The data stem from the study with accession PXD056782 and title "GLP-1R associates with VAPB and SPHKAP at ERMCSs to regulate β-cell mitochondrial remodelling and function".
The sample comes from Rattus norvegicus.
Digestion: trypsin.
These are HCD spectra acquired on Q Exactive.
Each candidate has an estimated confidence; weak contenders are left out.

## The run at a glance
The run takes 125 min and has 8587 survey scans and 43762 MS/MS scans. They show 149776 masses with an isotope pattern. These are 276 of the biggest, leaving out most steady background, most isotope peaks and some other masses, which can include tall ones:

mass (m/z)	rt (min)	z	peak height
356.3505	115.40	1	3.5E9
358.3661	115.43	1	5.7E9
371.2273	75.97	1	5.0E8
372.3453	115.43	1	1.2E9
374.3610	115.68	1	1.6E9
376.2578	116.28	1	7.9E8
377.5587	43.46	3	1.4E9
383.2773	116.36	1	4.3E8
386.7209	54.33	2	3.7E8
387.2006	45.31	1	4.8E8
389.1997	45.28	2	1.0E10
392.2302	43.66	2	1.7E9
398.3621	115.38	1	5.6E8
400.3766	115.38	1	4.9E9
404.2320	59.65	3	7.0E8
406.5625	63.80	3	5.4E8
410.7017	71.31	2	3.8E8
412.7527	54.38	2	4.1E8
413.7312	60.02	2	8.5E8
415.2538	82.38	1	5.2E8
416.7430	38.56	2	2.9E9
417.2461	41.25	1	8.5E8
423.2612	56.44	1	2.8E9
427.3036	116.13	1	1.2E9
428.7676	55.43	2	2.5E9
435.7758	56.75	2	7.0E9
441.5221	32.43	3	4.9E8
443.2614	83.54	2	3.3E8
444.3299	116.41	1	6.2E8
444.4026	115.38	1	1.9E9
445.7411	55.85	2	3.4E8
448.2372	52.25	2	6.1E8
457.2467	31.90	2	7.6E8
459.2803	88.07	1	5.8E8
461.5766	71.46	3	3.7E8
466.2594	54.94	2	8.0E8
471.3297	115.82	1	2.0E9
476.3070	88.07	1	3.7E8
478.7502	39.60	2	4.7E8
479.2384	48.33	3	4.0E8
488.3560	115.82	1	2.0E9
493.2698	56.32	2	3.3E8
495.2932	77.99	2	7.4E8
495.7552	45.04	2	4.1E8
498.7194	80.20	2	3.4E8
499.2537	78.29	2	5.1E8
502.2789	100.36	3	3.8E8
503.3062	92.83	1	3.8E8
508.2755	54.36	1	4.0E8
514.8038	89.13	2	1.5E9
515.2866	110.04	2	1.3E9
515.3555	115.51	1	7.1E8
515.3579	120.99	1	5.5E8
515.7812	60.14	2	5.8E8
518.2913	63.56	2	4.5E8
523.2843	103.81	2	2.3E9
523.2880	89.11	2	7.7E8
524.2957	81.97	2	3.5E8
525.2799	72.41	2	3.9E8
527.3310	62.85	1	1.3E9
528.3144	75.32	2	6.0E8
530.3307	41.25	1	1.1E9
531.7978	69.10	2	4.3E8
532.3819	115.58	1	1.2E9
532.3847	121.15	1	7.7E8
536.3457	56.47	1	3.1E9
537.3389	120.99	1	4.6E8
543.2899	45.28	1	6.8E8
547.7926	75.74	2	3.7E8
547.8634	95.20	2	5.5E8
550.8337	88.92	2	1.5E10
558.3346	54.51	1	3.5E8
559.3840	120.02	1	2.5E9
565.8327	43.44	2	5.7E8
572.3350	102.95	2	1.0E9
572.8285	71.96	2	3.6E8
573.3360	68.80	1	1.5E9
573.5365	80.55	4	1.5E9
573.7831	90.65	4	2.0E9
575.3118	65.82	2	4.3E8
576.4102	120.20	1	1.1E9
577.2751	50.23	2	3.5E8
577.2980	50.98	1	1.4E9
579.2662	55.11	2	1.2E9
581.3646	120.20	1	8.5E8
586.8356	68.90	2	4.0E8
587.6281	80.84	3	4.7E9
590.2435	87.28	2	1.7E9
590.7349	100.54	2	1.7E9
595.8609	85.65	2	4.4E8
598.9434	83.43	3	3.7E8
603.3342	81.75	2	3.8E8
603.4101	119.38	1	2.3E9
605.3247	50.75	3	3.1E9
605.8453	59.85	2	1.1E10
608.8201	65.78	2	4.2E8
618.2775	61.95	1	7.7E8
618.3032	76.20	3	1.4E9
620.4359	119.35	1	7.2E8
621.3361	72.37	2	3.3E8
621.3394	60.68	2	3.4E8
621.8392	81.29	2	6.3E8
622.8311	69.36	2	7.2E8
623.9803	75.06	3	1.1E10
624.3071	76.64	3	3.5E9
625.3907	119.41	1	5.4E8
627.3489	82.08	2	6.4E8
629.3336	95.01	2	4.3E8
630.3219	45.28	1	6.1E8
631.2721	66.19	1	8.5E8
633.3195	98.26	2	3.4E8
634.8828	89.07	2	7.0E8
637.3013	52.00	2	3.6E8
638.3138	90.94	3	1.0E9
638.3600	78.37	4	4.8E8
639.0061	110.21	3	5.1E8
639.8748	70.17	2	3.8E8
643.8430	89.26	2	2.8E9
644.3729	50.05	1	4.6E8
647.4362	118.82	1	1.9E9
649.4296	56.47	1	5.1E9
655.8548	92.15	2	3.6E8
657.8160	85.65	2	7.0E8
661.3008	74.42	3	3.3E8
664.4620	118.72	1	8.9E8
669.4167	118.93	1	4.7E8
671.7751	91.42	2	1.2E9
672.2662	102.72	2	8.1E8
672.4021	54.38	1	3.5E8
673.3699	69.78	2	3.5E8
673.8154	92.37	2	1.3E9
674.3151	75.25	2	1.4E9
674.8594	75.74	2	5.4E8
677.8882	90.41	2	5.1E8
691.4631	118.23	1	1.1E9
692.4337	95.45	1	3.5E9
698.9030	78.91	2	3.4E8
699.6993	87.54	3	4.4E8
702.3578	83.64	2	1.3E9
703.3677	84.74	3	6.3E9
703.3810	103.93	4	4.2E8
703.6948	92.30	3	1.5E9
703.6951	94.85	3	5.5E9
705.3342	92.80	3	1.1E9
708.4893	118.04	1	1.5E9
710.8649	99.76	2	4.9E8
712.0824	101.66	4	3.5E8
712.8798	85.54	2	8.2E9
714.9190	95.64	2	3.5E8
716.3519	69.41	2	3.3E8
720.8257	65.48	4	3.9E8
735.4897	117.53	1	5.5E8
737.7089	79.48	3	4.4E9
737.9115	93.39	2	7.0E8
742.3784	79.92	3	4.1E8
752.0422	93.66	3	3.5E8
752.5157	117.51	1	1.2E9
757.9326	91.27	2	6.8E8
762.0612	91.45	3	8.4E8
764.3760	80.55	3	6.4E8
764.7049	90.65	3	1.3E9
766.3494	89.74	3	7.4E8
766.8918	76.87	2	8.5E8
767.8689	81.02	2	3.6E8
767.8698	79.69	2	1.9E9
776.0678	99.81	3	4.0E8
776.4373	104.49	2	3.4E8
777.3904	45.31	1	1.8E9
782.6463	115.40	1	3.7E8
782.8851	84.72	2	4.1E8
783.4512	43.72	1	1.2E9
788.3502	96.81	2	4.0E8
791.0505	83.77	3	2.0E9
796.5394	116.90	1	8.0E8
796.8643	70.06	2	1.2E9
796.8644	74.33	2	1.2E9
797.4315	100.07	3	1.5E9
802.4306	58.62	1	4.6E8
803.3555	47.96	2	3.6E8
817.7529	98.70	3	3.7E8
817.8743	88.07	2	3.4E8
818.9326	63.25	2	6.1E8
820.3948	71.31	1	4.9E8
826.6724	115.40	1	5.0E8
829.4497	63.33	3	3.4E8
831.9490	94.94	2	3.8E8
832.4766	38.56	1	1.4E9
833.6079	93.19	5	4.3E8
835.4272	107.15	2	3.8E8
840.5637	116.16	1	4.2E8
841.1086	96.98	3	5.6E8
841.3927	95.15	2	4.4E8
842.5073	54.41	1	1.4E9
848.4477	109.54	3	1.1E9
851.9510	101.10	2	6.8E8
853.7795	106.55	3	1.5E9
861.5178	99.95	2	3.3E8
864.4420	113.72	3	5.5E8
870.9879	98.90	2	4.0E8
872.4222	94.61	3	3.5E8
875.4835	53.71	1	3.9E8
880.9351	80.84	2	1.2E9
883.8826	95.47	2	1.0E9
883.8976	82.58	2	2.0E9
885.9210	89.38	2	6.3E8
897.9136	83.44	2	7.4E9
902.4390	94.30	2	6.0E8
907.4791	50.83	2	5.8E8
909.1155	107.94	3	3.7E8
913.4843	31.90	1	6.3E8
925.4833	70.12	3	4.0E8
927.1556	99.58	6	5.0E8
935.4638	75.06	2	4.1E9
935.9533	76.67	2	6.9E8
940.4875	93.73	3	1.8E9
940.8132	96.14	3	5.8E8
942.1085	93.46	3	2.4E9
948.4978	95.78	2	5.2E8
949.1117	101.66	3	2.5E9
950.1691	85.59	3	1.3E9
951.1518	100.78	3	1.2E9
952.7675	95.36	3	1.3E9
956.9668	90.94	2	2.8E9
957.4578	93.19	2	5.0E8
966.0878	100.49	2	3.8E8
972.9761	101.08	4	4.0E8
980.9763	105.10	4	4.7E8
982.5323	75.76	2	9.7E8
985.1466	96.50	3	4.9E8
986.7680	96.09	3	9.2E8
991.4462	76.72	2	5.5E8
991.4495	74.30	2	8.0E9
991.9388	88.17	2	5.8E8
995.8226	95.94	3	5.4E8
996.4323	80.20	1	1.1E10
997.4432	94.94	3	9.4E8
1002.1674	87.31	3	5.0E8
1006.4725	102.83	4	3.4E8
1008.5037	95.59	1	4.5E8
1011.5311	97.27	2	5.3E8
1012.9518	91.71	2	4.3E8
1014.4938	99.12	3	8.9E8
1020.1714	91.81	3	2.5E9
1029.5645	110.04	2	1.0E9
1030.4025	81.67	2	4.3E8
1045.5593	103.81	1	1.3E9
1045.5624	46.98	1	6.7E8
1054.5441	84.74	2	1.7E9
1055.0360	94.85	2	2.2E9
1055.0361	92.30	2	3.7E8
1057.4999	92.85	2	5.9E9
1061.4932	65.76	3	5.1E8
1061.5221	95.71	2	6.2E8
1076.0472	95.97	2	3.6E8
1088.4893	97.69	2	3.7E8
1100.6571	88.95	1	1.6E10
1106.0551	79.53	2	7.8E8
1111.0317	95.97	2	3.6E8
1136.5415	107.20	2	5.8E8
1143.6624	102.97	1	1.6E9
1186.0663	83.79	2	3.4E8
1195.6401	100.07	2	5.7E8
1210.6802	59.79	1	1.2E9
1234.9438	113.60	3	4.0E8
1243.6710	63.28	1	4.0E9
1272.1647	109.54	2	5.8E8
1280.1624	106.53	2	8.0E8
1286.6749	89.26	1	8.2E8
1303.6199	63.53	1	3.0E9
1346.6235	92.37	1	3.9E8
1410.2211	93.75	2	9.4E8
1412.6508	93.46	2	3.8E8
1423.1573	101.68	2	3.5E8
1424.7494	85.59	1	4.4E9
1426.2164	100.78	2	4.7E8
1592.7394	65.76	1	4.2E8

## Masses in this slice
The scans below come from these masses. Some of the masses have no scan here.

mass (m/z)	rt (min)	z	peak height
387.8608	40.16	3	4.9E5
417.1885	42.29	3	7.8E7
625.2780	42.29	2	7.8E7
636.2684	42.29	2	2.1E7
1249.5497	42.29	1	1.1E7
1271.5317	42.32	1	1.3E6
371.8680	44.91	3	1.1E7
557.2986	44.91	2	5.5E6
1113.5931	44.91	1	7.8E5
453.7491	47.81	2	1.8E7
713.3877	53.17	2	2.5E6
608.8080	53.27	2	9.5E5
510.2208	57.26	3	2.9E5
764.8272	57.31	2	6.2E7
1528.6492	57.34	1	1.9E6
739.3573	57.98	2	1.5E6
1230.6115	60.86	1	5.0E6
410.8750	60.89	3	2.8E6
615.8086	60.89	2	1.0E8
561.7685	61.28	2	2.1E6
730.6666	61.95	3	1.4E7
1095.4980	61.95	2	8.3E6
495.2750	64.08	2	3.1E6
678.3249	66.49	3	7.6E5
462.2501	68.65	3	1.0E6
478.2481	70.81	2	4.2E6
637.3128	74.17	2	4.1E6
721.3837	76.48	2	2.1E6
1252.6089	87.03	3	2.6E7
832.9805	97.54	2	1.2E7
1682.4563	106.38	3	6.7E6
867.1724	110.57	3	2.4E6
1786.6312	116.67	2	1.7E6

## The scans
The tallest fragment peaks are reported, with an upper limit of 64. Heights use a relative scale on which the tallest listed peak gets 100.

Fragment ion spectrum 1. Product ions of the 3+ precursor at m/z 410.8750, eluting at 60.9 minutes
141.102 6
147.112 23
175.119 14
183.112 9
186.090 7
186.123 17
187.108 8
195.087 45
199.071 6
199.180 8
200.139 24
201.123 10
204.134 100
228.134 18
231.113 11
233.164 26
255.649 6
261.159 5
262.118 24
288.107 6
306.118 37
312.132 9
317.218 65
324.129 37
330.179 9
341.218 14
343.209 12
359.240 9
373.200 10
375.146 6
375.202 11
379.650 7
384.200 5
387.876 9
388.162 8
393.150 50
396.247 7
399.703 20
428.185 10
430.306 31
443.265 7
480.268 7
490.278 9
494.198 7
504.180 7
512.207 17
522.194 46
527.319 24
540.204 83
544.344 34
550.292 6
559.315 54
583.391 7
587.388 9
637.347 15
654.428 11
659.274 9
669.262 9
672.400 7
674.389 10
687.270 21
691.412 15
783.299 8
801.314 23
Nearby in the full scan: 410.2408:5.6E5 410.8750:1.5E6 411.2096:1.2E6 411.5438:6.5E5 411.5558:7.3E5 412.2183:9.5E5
Putative IDs:
1. HGESEFNLLGK, probability 0.99
Fragment annotation:
- y1, 147.112
- y2-H2O, 186.123
- y2-NH3, 187.108
- b2, 195.087
- internal NL-CO, 200.139
- y2, 204.134
- internal NL, 228.134
- internal FN, 262.118
- b3-H2O, 306.118
- y3, 317.218
- b3, 324.129
- internal NLL, 341.218
- internal FNL, 375.202
- b4-H2O, 393.150
- y4, 430.306
- a5, 512.207
- b5-H2O, 522.194
- y5-NH3, 527.319
- b5, 540.204
- y5, 544.344
- a6, 659.274
- b6-H2O, 669.262
- y6-NH3, 674.389
- b6, 687.270
- y6, 691.412
- b7-H2O, 783.299
- b7, 801.314

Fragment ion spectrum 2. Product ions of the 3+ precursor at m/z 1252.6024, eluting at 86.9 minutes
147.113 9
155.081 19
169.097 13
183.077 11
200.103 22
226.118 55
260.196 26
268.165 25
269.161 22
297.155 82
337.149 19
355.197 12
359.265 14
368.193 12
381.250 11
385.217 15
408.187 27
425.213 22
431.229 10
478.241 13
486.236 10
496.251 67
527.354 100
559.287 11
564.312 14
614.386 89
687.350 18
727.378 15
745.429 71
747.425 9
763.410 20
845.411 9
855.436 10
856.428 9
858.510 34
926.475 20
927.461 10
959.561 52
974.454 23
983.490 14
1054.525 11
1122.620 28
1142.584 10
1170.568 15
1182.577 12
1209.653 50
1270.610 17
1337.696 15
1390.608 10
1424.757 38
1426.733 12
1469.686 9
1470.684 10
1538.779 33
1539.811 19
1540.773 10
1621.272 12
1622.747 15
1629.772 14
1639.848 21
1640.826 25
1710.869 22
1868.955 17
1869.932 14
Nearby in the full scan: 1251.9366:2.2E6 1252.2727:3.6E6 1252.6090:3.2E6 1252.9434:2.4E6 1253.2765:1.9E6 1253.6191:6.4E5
Putative IDs:
1. AQPGAAPGLYQQSAEGSSGQGTATNSQSYTIMSPAVLK isolated at M+2, probability 0.40
2. AQPGAAPGLYQQ(deam)SAEGSSGQGTATNSQSYTIMSPAVLK isolated at M+1, probability 0.40
3. AQPGAAPGLYQQSAEGSSGQ(deam)GTATNSQSYTIMSPAVLK isolated at M+1, probability 0.15
Either deamidation, or the instrument picked a heavier isotope.
Fragment annotation, assuming the first:
- y1, 147.113
- internal PG, 155.081
- internal AP, 169.097
- b2-NH3, 183.077
- b2, 200.103
- internal QP, 226.118
- y2, 260.196
- internal PGL, 268.165
- a3, 269.161
- b3, 297.155
- b4-NH3, 337.149
- internal SPAV, 355.197
- y3, 359.265
- internal PAVL, 381.250
- b5-NH3, 408.187
- b5, 425.213
- internal PGLY, 431.229
- b6-H2O, 478.241
- b6, 496.251
- y5, 527.354
- internal PGLYQ, 559.287
- y6, 614.386
- y7, 745.429
- b9, 763.410
- y8, 858.510
- b10, 926.475
- y9, 959.561
- b11, 1054.525
- y10, 1122.620
- b12, 1182.577
- y11, 1209.653
- y12, 1337.696
- y13, 1424.757
- b15, 1469.686
- b15+i, 1470.684
- y14, 1538.779
- y32-NH3^2, 1621.272
- y32^2, 1629.772
- y15, 1639.848
- y16, 1710.869
- y18, 1868.955

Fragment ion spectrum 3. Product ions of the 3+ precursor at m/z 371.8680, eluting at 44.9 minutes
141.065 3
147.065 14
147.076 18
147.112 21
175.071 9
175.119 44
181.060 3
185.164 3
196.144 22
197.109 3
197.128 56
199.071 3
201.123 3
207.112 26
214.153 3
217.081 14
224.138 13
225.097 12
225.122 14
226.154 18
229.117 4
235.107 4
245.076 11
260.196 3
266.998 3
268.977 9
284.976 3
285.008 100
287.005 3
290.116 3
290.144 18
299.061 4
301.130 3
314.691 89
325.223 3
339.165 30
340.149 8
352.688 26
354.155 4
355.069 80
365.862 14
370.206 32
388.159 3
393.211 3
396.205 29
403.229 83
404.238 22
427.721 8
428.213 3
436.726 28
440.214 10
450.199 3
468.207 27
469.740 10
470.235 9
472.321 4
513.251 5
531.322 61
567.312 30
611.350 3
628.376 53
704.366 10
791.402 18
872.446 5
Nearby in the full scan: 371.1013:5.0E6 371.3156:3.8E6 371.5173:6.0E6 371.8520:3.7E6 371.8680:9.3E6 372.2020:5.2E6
Putative IDs:
1. QLDEPKLDR, probability 0.99
Fragment annotation:
- y1, 175.119
- internal LD-CO, 201.123
- a2, 214.153
- internal DE-CO, 217.081
- b2-H2O, 224.138
- b2-NH3, 225.122
- internal PK, 226.154
- internal LD, 229.117
- internal DE, 245.076
- y2, 290.144
- y5^2, 314.691
- b3-H2O, 339.165
- b3-NH3, 340.149
- precursor-H2O^3, 365.862
- y6-H2O^2, 370.206
- y3, 403.229
- y7-H2O^2, 427.721
- y7-NH3^2, 428.213
- y7^2, 436.726
- b4-H2O, 468.207
- y4, 531.322
- y5-NH3, 611.350
- y5, 628.376
- y7, 872.446

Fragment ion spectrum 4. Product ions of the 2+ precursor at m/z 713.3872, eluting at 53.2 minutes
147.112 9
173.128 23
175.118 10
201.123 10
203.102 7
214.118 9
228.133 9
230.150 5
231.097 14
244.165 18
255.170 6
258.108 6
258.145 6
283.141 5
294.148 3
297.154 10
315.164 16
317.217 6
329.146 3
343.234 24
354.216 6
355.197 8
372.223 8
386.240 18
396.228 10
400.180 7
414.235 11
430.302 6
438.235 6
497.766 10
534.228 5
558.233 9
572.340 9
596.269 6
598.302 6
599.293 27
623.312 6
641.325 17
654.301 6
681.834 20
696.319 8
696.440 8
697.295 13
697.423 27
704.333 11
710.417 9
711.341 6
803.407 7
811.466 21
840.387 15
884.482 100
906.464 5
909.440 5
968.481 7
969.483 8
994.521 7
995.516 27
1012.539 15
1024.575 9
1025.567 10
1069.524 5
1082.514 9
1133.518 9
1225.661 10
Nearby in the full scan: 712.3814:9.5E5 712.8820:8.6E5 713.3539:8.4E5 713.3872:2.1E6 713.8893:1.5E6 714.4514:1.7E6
Putative IDs:
1. SLGGVQPSQSIQPK, probability 0.99
Fragment annotation:
- y1, 147.112
- a2, 173.128
- b2, 201.123
- internal GGV, 214.118
- internal VQ, 228.133
- a3, 230.150
- y2, 244.165
- b3, 258.145
- b4-H2O, 297.154
- b4, 315.164
- y3-H2O, 354.216
- y3-NH3, 355.197
- y3, 372.223
- a5, 386.240
- b5-H2O, 396.228
- internal PSQS, 400.180
- b5, 414.235
- y9-H2O^2, 497.766
- y5, 572.340
- internal PSQSIQ, 641.325
- y8, 884.482
- y9-H2O, 994.521
- y9-NH3, 995.516
- y9, 1012.539
- y12, 1225.661

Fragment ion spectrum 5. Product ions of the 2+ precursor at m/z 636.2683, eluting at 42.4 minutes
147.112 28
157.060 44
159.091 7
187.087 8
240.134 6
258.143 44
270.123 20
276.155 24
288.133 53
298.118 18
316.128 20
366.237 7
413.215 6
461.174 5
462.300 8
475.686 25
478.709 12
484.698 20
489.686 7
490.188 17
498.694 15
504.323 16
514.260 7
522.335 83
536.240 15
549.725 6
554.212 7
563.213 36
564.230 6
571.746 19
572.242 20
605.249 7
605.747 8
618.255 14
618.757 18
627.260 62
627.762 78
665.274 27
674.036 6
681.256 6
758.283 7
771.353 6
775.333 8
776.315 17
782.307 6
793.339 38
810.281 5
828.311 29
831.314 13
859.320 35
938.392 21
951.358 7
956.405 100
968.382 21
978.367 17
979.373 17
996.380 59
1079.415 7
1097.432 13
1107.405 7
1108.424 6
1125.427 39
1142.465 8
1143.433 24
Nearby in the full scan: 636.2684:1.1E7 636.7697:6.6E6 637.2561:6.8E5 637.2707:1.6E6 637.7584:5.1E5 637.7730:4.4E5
Putative IDs:
1. EWYQETHEK + a sodium ion in place of a proton (+21.982 Da) (site open), probability 0.90
Fragment annotation:
- y1, 147.112
- Imm-W, 159.091
- y2-H2O, 258.143
- y2, 276.155
- a2, 288.133
- b2-H2O, 298.118
- b2, 316.128
- y3, 413.215
- y7^2, 478.709
- b7-H2O^2, 489.686
- b7^2, 498.694
- y4, 514.260
- b8-H2O^2, 554.212
- b8^2, 563.213
- y8^2, 571.746
- precursor-H2O^2, 627.260
- precursor-NH3^2, 627.762
- y6-H2O, 775.333
- y6-NH3, 776.315
- y6, 793.339
- b6, 859.320
- y7-H2O, 938.392
- y7, 956.405
- a7, 968.382
- b7-H2O, 978.367
- b7-H2O+i, 979.373
- b7, 996.380
- a8, 1097.432
- b8-H2O, 1107.405
- b8, 1125.427

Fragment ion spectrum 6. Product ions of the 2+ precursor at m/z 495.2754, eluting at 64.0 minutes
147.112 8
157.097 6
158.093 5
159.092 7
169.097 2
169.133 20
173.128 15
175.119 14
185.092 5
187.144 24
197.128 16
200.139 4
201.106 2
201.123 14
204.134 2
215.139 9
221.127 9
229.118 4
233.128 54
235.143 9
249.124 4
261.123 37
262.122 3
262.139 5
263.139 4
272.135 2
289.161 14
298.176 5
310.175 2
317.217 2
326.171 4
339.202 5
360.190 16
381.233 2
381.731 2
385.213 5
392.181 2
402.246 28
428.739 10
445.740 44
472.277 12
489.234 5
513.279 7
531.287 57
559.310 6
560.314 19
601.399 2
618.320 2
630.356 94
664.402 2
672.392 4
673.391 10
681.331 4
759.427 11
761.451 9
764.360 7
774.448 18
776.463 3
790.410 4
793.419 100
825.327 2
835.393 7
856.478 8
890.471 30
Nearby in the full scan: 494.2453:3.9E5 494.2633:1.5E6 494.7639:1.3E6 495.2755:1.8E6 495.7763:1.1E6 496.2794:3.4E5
Putative IDs:
1. VPYVELGGR, probability 0.99
Fragment annotation:
- y1-NH3, 158.093
- a2, 169.133
- y1, 175.119
- b2, 197.128
- internal VE-CO, 201.123
- internal VE, 229.118
- internal PY-CO, 233.128
- internal YV-CO, 235.143
- internal PY, 261.123
- internal YV, 263.139
- y3-NH3, 272.135
- y3, 289.161
- b3, 360.190
- internal YVE, 392.181
- y4, 402.246
- y8^2, 445.740
- internal PYVE, 489.234
- y5-H2O, 513.279
- y5, 531.287
- y6, 630.356
- y7, 793.419
- y8, 890.471
Apparently also in the isolation window: MPSLSPIDK [z=2] - y1 147.112, y2 262.139, y4 472.277, y5 559.310, y6 672.392, y7 759.427, y8 856.478

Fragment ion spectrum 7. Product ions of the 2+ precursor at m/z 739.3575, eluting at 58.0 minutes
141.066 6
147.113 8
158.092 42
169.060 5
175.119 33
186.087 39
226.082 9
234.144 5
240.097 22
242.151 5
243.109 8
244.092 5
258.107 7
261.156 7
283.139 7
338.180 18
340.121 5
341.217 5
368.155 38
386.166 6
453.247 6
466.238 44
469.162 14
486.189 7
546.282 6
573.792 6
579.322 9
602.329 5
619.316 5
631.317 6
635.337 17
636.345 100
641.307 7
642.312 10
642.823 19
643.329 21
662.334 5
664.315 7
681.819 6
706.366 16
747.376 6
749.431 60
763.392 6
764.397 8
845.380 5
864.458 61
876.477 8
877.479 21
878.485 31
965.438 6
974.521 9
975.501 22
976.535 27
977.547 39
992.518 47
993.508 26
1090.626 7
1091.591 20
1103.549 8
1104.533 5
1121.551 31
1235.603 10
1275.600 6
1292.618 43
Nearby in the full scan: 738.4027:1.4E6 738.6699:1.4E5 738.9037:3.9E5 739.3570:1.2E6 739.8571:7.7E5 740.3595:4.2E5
Putative IDs:
1. NAGNEQDLGIQYR, probability 0.99
Fragment annotation:
- a2, 158.092
- b2-NH3, 169.060
- y1, 175.119
- b2, 186.087
- b3-NH3, 226.082
- internal EQ-H2O, 240.097
- internal IQ, 242.151
- b3, 243.109
- internal NE, 244.092
- internal EQ, 258.107
- y2, 338.180
- b4-NH3, 340.121
- y3, 466.238
- b5-NH3, 469.162
- b5, 486.189
- y4, 579.322
- y5-NH3, 619.316
- y5, 636.345
- y6, 749.431
- y7, 864.458
- y8-H2O, 974.521
- y8-NH3, 975.501
- y8, 992.518
- y9-H2O, 1103.549
- y9-NH3, 1104.533
- y9, 1121.551
- y10, 1235.603
- y11-NH3, 1275.600
- y11, 1292.618

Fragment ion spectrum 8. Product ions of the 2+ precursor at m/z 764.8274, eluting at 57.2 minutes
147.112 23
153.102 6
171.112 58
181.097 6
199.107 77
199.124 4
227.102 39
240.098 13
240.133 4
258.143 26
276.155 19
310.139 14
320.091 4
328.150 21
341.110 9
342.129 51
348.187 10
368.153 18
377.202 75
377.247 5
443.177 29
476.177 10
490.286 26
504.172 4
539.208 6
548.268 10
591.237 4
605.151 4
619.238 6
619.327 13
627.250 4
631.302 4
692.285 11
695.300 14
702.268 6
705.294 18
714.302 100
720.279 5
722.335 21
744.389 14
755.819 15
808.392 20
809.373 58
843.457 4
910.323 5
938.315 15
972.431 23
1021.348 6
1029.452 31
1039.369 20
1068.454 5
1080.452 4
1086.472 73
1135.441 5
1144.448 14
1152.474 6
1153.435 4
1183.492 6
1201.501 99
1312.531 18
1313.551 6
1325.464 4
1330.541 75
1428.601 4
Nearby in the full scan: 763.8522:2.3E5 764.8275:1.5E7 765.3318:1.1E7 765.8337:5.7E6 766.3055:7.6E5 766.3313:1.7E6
Putative IDs:
1. TPEDGGYSCEITEK, probability 0.99
Fragment annotation:
- y1, 147.112
- a2, 171.112
- b2-H2O, 181.097
- b2, 199.107
- internal PE, 227.102
- y2-H2O, 258.143
- y2, 276.155
- b3-H2O, 310.139
- internal SCE, 320.091
- b3, 328.150
- internal PED, 342.129
- y3, 377.202
- b4, 443.177
- y4, 490.286
- b6-H2O, 539.208
- internal PEDGGY, 619.238
- y5, 619.327
- a7, 692.285
- b7-H2O, 702.268
- y13-H2O^2, 705.294
- y13^2, 714.302
- b7, 720.279
- y6, 722.335
- precursor-H2O^2, 755.819
- y7, 809.373
- b9, 910.323
- y8, 972.431
- b10-H2O, 1021.348
- y9, 1029.452
- b10, 1039.369
- y10-H2O, 1068.454
- y10, 1086.472
- y11-H2O, 1183.492
- y11, 1201.501
- y12-H2O, 1312.531
- y12, 1330.541

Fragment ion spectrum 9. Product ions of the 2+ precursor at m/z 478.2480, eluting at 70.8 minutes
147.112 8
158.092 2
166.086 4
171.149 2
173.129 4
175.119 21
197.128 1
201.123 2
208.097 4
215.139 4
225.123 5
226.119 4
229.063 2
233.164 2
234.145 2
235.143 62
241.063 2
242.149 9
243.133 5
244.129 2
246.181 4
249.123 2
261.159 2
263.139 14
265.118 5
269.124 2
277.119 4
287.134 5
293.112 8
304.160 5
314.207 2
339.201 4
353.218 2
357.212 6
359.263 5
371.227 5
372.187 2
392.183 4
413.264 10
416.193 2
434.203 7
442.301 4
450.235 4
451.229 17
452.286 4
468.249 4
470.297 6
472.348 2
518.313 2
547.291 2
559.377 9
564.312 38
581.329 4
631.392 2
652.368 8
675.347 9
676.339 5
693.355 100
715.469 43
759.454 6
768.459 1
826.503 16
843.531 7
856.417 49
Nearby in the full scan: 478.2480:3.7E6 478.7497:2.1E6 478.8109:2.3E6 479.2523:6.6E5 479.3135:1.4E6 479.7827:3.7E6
Putative IDs:
1. VYELFER, probability 0.99
Fragment annotation:
- y1-NH3, 158.092
- y1, 175.119
- internal EL-CO, 215.139
- internal EL-H2O, 225.123
- internal LF-CO, 233.164
- a2, 235.143
- internal EL, 243.133
- internal FE-CO, 249.123
- internal LF, 261.159
- b2, 263.139
- internal YE-CO, 265.118
- internal FE, 277.119
- y2-NH3, 287.134
- internal YE, 293.112
- y2, 304.160
- b3, 392.183
- y3-NH3, 434.203
- y3, 451.229
- y4-NH3, 547.291
- y4, 564.312
- y5-H2O, 675.347
- y5, 693.355
- y6, 856.417

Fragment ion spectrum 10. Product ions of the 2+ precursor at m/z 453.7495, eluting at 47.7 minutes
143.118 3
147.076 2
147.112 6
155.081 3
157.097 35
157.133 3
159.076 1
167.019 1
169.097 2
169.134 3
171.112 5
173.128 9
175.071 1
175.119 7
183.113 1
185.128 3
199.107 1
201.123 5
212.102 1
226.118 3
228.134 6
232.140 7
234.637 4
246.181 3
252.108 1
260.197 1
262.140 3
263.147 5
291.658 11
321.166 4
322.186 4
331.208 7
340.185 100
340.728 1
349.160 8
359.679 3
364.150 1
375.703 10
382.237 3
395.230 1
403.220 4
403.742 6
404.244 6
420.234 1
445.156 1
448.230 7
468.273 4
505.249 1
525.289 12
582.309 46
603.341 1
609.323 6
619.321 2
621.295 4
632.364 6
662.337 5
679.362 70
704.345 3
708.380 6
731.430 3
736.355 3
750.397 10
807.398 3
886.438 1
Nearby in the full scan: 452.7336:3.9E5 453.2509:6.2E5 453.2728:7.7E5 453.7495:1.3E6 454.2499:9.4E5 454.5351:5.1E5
Putative IDs:
1. AVGPAQAHR, probability 0.65
2. something else, probability 0.35
Fragment annotation:
- a2, 143.118
- internal GP, 155.081
- internal VG, 157.097
- internal PA, 169.097
- b2, 171.112
- y1, 175.119
- internal GPA, 226.118
- b3, 228.134
- y5^2, 291.658
- y6^2, 340.185
- internal PAQAH, 505.249
- y5, 582.309
- y6-NH3, 662.337
- y6, 679.362

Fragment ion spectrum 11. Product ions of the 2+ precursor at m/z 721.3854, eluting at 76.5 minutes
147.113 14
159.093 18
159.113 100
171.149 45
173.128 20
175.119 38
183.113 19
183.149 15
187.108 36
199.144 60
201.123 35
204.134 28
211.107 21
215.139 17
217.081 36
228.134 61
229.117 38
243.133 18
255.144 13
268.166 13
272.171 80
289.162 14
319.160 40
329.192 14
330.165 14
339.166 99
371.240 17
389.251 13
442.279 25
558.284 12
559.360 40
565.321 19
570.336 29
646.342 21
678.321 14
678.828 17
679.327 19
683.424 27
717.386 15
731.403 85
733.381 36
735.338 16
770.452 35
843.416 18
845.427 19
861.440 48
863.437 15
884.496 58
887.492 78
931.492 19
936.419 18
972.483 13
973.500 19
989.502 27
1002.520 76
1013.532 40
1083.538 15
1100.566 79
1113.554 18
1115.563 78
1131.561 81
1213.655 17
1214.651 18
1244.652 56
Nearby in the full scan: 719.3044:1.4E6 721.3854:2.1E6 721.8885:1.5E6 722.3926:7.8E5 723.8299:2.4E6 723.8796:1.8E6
Putative IDs:
1. LDLSENSLQAVPR, probability 0.99
Fragment annotation:
- y1, 175.119
- a2, 201.123
- b2-H2O, 211.107
- b2, 229.117
- y2-NH3, 255.144
- internal AVP, 268.166
- y2, 272.171
- internal LSE, 330.165
- y3, 371.240
- y4, 442.279
- b5, 558.284
- y5, 570.336
- y6, 683.424
- y7, 770.452
- y8, 884.496
- y9, 1013.532
- y10-NH3, 1083.538
- y10, 1100.566
- y11, 1213.655
- y11+i, 1214.651

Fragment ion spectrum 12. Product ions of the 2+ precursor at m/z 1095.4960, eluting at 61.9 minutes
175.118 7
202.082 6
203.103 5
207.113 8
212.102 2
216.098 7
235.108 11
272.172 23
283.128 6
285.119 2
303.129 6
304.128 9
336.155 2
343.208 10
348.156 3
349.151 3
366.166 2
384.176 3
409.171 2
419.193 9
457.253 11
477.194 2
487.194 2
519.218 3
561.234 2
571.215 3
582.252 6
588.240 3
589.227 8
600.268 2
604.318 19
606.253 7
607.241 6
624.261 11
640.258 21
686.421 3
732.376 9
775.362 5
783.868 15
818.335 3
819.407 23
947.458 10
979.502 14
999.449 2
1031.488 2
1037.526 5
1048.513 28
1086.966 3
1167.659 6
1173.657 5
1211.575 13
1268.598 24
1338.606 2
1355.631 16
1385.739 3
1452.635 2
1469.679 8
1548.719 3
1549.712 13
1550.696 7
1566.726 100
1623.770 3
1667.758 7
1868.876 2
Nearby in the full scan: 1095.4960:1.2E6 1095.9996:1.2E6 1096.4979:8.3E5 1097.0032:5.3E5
Putative IDs:
1. SSFSNTPNSGYTQSQFNAPR, probability 0.99
Fragment annotation:
- y1, 175.118
- internal SN, 202.082
- internal SF-CO, 207.113
- internal PN, 212.102
- internal NT, 216.098
- internal SF, 235.108
- y2, 272.172
- internal SNT-H2O, 285.119
- internal SNT, 303.129
- b3-H2O, 304.128
- y3, 343.208
- internal FSN, 349.151
- b4, 409.171
- y4, 457.253
- internal PNSGY, 519.218
- y5, 604.318
- b6-H2O, 606.253
- b6-NH3, 607.241
- b6, 624.261
- y6, 732.376
- y14-NH3^2, 775.362
- y14^2, 783.868
- b8-NH3, 818.335
- y7, 819.407
- y8, 947.458
- y18-H2O^2, 999.449
- y9-NH3, 1031.488
- y9, 1048.513
- precursor-NH3^2, 1086.966
- y10, 1211.575
- y11, 1268.598
- y12-NH3, 1338.606
- y12, 1355.631
- y13-NH3, 1452.635
- y13, 1469.679
- y14-H2O, 1548.719
- y14-NH3, 1549.712
- y14, 1566.726
- y15, 1667.758

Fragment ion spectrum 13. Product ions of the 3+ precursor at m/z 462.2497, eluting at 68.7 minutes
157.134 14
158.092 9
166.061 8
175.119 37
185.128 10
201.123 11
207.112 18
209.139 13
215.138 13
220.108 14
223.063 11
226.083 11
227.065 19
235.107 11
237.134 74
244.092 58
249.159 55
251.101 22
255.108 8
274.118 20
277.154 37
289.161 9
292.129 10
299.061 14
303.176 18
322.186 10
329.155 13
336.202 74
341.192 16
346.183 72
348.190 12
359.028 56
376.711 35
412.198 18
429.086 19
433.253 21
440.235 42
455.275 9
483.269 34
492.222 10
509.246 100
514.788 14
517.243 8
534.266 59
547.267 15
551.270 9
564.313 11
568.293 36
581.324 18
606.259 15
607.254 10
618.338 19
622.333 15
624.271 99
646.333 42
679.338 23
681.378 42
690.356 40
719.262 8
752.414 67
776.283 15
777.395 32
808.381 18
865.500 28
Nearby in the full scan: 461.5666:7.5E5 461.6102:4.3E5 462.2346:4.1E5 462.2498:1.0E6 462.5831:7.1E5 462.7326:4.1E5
Putative IDs:
1. DQLYLALQHAGR, probability 0.99
Fragment annotation:
- y1-NH3, 158.092
- y1, 175.119
- b2-H2O, 226.083
- b2-NH3, 227.065
- b2, 244.092
- y3, 303.176
- y6^2, 341.192
- internal YLA, 348.190
- y7^2, 376.711
- y8^2, 433.253
- y4, 440.235
- y9^2, 514.788
- y5-NH3, 551.270
- y5, 568.293
- y6, 681.378
- y7, 752.414
- y8, 865.500

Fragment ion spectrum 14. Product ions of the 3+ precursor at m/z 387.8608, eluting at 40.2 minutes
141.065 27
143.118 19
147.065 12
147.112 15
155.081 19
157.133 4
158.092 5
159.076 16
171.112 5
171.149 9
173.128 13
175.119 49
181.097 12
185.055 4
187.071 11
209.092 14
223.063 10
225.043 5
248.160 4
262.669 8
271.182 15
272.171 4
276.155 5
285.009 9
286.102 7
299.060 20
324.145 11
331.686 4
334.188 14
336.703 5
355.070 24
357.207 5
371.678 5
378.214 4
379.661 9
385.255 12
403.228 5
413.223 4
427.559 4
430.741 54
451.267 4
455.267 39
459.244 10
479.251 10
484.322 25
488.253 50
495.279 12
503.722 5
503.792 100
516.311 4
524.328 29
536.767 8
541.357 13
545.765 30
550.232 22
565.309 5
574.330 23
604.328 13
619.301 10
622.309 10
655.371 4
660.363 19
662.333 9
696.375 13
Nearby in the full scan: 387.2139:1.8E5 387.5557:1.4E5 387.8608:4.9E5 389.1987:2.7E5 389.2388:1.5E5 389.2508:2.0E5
Putative IDs:
1. ADDSTMPIRR, probability 0.99
Fragment annotation:
- y1-NH3, 158.092
- a2, 159.076
- y1, 175.119
- b2, 187.071
- y4-NH3^2, 262.669
- y4^2, 271.182
- y5^2, 336.703
- y7^2, 430.741
- y8-H2O^2, 479.251
- y8^2, 488.253
- y4-NH3, 524.328
- y9-H2O^2, 536.767
- y4, 541.357
- y9^2, 545.765
- y5-NH3, 655.371

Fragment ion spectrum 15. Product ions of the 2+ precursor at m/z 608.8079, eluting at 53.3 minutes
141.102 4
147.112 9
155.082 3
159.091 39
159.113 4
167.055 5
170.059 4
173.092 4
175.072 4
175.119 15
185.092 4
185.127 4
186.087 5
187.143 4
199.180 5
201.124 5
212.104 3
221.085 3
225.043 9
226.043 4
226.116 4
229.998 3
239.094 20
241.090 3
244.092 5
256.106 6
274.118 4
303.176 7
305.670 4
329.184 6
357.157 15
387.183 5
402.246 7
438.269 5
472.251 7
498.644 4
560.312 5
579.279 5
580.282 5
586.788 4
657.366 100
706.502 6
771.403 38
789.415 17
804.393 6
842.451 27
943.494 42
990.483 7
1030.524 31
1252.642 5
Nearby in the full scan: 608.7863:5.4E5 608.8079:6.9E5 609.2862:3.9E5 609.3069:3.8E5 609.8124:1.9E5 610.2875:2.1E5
Putative IDs:
1. WSTANPSAVAGR, probability 0.99
Fragment annotation:
- internal TA-H2O, 155.082
- Imm-W, 159.091
- internal TA, 173.092
- y1, 175.119
- internal PS, 185.092
- internal AN, 186.087
- internal NP, 212.104
- b2-H2O, 256.106
- b2, 274.118
- y3, 303.176
- y7^2, 329.184
- b3-H2O, 357.157
- y4, 402.246
- y10^2, 472.251
- y6, 560.312
- y7, 657.366
- y8, 771.403
- y9, 842.451
- y10, 943.494
- y11, 1030.524

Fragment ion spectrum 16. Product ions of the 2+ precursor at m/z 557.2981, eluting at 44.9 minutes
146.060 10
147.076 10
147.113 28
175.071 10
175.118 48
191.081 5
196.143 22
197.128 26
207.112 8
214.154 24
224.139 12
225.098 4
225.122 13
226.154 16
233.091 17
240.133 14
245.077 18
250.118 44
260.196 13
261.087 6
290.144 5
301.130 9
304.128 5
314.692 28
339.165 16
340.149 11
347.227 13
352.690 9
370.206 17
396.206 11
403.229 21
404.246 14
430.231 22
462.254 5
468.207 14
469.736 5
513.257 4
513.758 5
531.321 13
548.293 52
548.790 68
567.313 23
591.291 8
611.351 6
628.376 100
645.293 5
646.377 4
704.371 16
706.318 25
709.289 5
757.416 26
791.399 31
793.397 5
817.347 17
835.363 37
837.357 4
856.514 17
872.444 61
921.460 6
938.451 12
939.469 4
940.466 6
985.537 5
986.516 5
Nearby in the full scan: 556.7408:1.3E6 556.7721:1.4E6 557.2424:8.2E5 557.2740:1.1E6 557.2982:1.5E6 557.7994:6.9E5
The same neutral mass as scan 3, at another charge and at about the same time. Recurring here: scan 3's y1, y2, y3, y4, y5, y5^2 and y7.
Putative IDs:
1. QLDEPKLDR, probability 0.99
Fragment annotation:
- y1, 175.118
- a2, 214.154
- b2-H2O, 224.139
- b2-NH3, 225.122
- internal PK, 226.154
- internal DE, 245.077
- y2, 290.144
- y5^2, 314.692
- b3-H2O, 339.165
- b3-NH3, 340.149
- y6-H2O^2, 370.206
- y3, 403.229
- b4-H2O, 468.207
- y4, 531.321
- precursor-H2O^2, 548.293
- precursor-NH3^2, 548.790
- y5-NH3, 611.351
- y5, 628.376
- y6, 757.416
- y7, 872.444
- b8-H2O, 921.460
- b8, 939.469
- y8, 985.537
Apparently also in the isolation window: NYEDEDSLK [z=2] - y1 147.113, y2 260.196, y3 347.227, y4 462.254, y6 706.318, y7 835.363

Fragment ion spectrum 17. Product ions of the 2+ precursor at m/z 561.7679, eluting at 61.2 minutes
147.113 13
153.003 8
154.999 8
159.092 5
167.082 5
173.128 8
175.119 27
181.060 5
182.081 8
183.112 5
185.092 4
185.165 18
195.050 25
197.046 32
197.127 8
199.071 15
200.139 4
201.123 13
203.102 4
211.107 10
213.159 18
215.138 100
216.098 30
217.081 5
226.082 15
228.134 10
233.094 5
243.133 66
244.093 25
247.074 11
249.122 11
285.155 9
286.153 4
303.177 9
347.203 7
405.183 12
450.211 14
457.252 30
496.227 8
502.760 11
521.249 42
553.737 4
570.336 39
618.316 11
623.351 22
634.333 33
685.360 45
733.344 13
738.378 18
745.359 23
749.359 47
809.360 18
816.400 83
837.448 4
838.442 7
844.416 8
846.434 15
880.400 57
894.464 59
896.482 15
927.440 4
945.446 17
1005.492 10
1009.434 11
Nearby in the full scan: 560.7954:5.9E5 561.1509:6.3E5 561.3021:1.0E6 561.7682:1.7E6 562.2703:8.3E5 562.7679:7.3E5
Putative IDs:
1. LEMDLAM(ox)QR, probability 0.99
Fragment annotation:
- y1, 175.119
- a2, 215.138
- b2, 243.133
- y2-NH3, 286.153
- y2, 303.177
- y3, 450.211
- y4-CH4SO, 457.252
- y4, 521.249
- y5-CH4SO, 570.336
- y5, 634.333
- y6-CH4SO, 685.360
- y6, 749.359
- y7-CH4SO, 816.400
- y7, 880.400
- y8-CH4SO, 945.446
- y8, 1009.434

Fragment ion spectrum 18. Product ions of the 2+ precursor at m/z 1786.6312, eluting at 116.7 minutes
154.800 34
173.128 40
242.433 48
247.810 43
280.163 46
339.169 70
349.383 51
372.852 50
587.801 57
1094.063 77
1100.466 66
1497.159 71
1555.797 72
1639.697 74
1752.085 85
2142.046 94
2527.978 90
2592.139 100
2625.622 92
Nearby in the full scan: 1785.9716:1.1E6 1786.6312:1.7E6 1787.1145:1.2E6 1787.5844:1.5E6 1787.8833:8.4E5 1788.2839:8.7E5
Putative IDs: none found

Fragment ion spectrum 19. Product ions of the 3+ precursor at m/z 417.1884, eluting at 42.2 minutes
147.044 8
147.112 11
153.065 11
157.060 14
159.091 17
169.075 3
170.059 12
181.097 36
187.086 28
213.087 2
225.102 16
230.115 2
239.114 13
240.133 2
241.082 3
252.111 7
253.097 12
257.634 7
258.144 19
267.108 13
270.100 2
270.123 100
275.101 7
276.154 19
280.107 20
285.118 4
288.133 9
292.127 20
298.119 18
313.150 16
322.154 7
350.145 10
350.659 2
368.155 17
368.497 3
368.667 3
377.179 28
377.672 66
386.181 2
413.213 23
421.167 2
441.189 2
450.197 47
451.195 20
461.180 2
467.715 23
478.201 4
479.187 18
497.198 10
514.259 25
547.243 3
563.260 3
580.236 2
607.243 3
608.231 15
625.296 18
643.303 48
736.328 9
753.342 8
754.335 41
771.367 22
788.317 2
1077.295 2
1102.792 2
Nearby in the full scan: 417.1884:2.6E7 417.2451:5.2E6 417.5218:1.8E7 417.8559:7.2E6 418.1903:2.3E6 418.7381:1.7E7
Relative to scan 5, this peptide measures about 21.98 Da lighter. The peaks in common include that scan's y1, y2, y3 and y4. Moved by the same mass, divided by the ion's charge: that scan's y6 to 771.367, y7^2 to 467.715.
Putative IDs:
1. EWYQETHEK, probability 0.99
Fragment annotation:
- y1, 147.112
- Imm-W, 159.091
- internal TH, 239.114
- y4^2, 257.634
- y2-H2O, 258.144
- internal HE, 267.108
- y2, 276.154
- a2, 288.133
- internal YQ, 292.127
- b2-H2O, 298.119
- y5-H2O^2, 313.150
- y5^2, 322.154
- internal ETH-H2O, 350.145
- internal ETH, 368.155
- y6-H2O^2, 377.179
- y6-NH3^2, 377.672
- y6^2, 386.181
- y3, 413.213
- internal YQE, 421.167
- a3, 451.195
- b3-H2O, 461.180
- y7^2, 467.715
- b3, 479.187
- internal ETHE, 497.198
- y4, 514.259
- b4, 607.243
- y5-H2O, 625.296
- y5, 643.303
- y6-H2O, 753.342
- y6-NH3, 754.335
- y6, 771.367

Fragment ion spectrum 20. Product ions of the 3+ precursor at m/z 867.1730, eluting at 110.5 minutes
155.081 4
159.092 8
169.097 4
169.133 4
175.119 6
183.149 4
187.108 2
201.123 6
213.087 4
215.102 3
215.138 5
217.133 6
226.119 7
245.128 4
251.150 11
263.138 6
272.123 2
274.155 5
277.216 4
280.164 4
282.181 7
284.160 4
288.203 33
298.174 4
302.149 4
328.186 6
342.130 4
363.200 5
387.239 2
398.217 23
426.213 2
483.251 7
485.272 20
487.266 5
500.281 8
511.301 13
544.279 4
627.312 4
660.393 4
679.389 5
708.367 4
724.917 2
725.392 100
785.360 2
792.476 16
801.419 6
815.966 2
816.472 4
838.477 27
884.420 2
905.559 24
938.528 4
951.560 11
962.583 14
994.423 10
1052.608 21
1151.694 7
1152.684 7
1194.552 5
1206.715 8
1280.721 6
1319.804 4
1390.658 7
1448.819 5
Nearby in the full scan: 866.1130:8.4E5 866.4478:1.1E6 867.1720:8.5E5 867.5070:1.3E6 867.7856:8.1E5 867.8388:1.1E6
Putative IDs:
1. LHFIPALIGPFLEVTLIPQPDLR, probability 0.99
Fragment annotation:
- internal GP, 155.081
- internal PA, 169.097
- y1, 175.119
- internal VT, 201.123
- internal PD, 213.087
- internal TL, 215.138
- internal PF-CO, 217.133
- internal PQ, 226.119
- internal PF, 245.128
- b2, 251.150
- internal IPA, 282.181
- y2, 288.203
- internal GPF, 302.149
- y6^2, 363.200
- b3, 398.217
- y4-NH3, 483.251
- y4, 500.281
- b4, 511.301
- b12^2, 660.393
- b6, 679.389
- y6-NH3, 708.367
- b13^2, 724.917
- y6, 725.392
- b7, 792.476
- b15-H2O^2, 815.966
- b15-H2O^2+i, 816.472
- y7, 838.477
- b8, 905.559
- y8, 951.560
- b9, 962.583
- y9, 1052.608
- y11, 1280.721
- b13, 1448.819

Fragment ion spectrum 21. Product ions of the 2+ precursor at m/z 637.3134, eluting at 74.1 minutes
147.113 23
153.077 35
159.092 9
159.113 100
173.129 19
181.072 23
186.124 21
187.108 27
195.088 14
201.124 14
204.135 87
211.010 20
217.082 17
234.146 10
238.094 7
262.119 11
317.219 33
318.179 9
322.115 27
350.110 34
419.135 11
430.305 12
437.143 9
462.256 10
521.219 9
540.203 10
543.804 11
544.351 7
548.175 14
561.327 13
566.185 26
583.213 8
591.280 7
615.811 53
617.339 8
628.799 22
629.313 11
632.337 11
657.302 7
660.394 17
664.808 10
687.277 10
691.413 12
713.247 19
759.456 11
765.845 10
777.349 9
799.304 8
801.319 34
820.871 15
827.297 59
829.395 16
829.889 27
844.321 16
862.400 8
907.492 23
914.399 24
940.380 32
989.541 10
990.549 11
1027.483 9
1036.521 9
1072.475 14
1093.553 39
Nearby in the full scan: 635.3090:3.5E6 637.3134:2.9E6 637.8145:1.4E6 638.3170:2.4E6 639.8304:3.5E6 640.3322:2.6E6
Relative to scan 1, this peptide measures about 43.01 Da heavier. The peaks in common include that scan's y1, y2, y3, y4, y5 and y6. Moved by the same mass: that scan's b2 to 238.094, b5 to 583.213, b7 to 844.321.
Putative IDs:
1. (carb)-HGESEFNLLGK, probability 0.90
Fragment annotation:
- y1, 147.113
- a1, 153.077
- b1, 181.072
- y2-H2O, 186.124
- y2-NH3, 187.108
- y2, 204.135
- b2, 238.094
- y3, 317.219
- y4, 430.305
- y5, 544.351
- b5, 583.213
- precursor-NH3^2, 628.799
- y6, 691.413
- b7-NH3, 827.297
- b7, 844.321
- y8, 907.492
- b8-NH3, 940.380
- y9, 1036.521
- y10, 1093.553

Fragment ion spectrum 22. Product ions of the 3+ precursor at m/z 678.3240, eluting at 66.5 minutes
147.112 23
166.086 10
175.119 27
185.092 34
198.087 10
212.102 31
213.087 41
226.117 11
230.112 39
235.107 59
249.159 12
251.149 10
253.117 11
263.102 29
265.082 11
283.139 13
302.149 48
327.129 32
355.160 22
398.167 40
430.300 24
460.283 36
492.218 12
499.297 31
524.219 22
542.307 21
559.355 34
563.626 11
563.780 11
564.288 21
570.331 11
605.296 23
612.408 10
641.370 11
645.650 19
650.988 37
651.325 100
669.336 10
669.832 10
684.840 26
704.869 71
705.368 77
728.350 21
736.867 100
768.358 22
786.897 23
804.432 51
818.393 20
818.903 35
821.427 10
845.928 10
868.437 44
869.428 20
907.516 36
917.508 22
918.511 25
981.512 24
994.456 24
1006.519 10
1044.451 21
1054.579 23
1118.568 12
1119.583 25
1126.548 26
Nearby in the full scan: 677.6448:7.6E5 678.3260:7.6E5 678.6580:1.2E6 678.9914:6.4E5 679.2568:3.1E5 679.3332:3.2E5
Putative IDs:
1. DPNAYPQEHLYVM(ox)VNAR, probability 0.99
Fragment annotation:
- y1, 175.119
- a2, 185.092
- b2, 213.087
- internal PNA, 283.139
- b3, 327.129
- internal PQE, 355.160
- b4, 398.167
- internal PQEH, 492.218
- y6-CH4SO, 641.370
- y12-CH4SO^2, 704.869
- y6, 705.368
- y12-NH3^2, 728.350
- y12^2, 736.867
- y7-CH4SO, 804.432
- y13^2, 818.393
- y7, 868.437
- y8, 981.512
- y9-CH4SO, 1054.579
- y9, 1118.568

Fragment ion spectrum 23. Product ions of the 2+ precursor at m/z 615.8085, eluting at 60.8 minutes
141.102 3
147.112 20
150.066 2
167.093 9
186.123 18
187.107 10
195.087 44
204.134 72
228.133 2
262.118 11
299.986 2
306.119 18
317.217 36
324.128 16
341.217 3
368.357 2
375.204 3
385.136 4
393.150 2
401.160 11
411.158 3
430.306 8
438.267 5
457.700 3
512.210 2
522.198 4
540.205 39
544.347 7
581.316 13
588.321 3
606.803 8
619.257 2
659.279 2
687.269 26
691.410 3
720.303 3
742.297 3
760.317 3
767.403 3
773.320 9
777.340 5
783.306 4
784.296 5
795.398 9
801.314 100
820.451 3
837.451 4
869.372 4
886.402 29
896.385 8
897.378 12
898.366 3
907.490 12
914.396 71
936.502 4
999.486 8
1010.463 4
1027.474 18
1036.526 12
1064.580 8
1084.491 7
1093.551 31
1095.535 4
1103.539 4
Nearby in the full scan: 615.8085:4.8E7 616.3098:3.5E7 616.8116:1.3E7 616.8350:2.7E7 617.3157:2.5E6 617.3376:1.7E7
Same neutral mass as scan 1, in a different charge state and at about the same time. The peaks in common include that scan's b6, b7, y1, y2, y3, y4, y5 and y6.
Putative IDs:
1. HGESEFNLLGK, probability 0.99
Fragment annotation:
- y1, 147.112
- a2, 167.093
- y2-H2O, 186.123
- y2-NH3, 187.107
- b2, 195.087
- y2, 204.134
- internal NL, 228.133
- internal FN, 262.118
- b3-H2O, 306.119
- y3, 317.217
- b3, 324.128
- internal NLL, 341.217
- internal FNL, 375.204
- b4-H2O, 393.150
- b7^2, 401.160
- b4, 411.158
- y4, 430.306
- b8^2, 457.700
- a5, 512.210
- b5-H2O, 522.198
- b5, 540.205
- y5, 544.347
- precursor-H2O^2, 606.803
- a6, 659.279
- b6, 687.269
- y6, 691.410
- a7, 773.320
- b7-H2O, 783.306
- b7-NH3, 784.296
- b7, 801.314
- y7, 820.451
- a8, 886.402
- b8-H2O, 896.385
- b8-NH3, 897.378
- y8, 907.490
- b8, 914.396
- a9, 999.486
- b9-NH3, 1010.463
- b9, 1027.474
- y9, 1036.526
- b10, 1084.491
- y10, 1093.551

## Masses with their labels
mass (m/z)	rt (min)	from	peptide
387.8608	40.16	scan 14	ADDSTMPIRR
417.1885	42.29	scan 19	EWYQETHEK
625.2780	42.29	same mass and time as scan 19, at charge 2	EWYQETHEK
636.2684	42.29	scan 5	EWYQETHEK and a sodium ion in place of a proton (+21.982 Da), position not fixed by the fragments
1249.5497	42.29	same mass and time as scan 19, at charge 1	EWYQETHEK
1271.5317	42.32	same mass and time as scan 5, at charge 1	EWYQETHEK with a sodium ion in place of a proton (+21.982 Da); the site is not settled
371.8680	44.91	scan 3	QLDEPKLDR
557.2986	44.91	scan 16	QLDEPKLDR
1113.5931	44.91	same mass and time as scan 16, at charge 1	QLDEPKLDR
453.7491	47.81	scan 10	AVGPAQAHR (uncertain)
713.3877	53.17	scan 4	SLGGVQPSQSIQPK
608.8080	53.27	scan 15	WSTANPSAVAGR
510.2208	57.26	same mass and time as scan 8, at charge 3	TPEDGGYSCEITEK
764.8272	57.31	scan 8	TPEDGGYSCEITEK
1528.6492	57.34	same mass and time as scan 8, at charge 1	TPEDGGYSCEITEK
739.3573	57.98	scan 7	NAGNEQDLGIQYR
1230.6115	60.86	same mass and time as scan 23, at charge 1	HGESEFNLLGK
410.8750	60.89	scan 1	HGESEFNLLGK
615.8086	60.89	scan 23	HGESEFNLLGK
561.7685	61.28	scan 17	LEMDLAM(ox)QR
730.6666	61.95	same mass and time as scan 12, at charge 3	SSFSNTPNSGYTQSQFNAPR
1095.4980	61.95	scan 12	SSFSNTPNSGYTQSQFNAPR
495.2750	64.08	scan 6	VPYVELGGR
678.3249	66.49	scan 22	DPNAYPQEHLYVM(ox)VNAR
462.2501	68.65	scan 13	DQLYLALQHAGR
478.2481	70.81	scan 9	VYELFER
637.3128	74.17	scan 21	(carb)-HGESEFNLLGK
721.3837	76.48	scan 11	LDLSENSLQAVPR
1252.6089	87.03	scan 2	AQPGAAPGLYQQSAEGSSGQGTATNSQSYTIMSPAVLK isolated at M+2 (uncertain)
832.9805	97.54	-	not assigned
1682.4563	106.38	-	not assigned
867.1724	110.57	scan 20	LHFIPALIGPFLEVTLIPQPDLR
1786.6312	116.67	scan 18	not assigned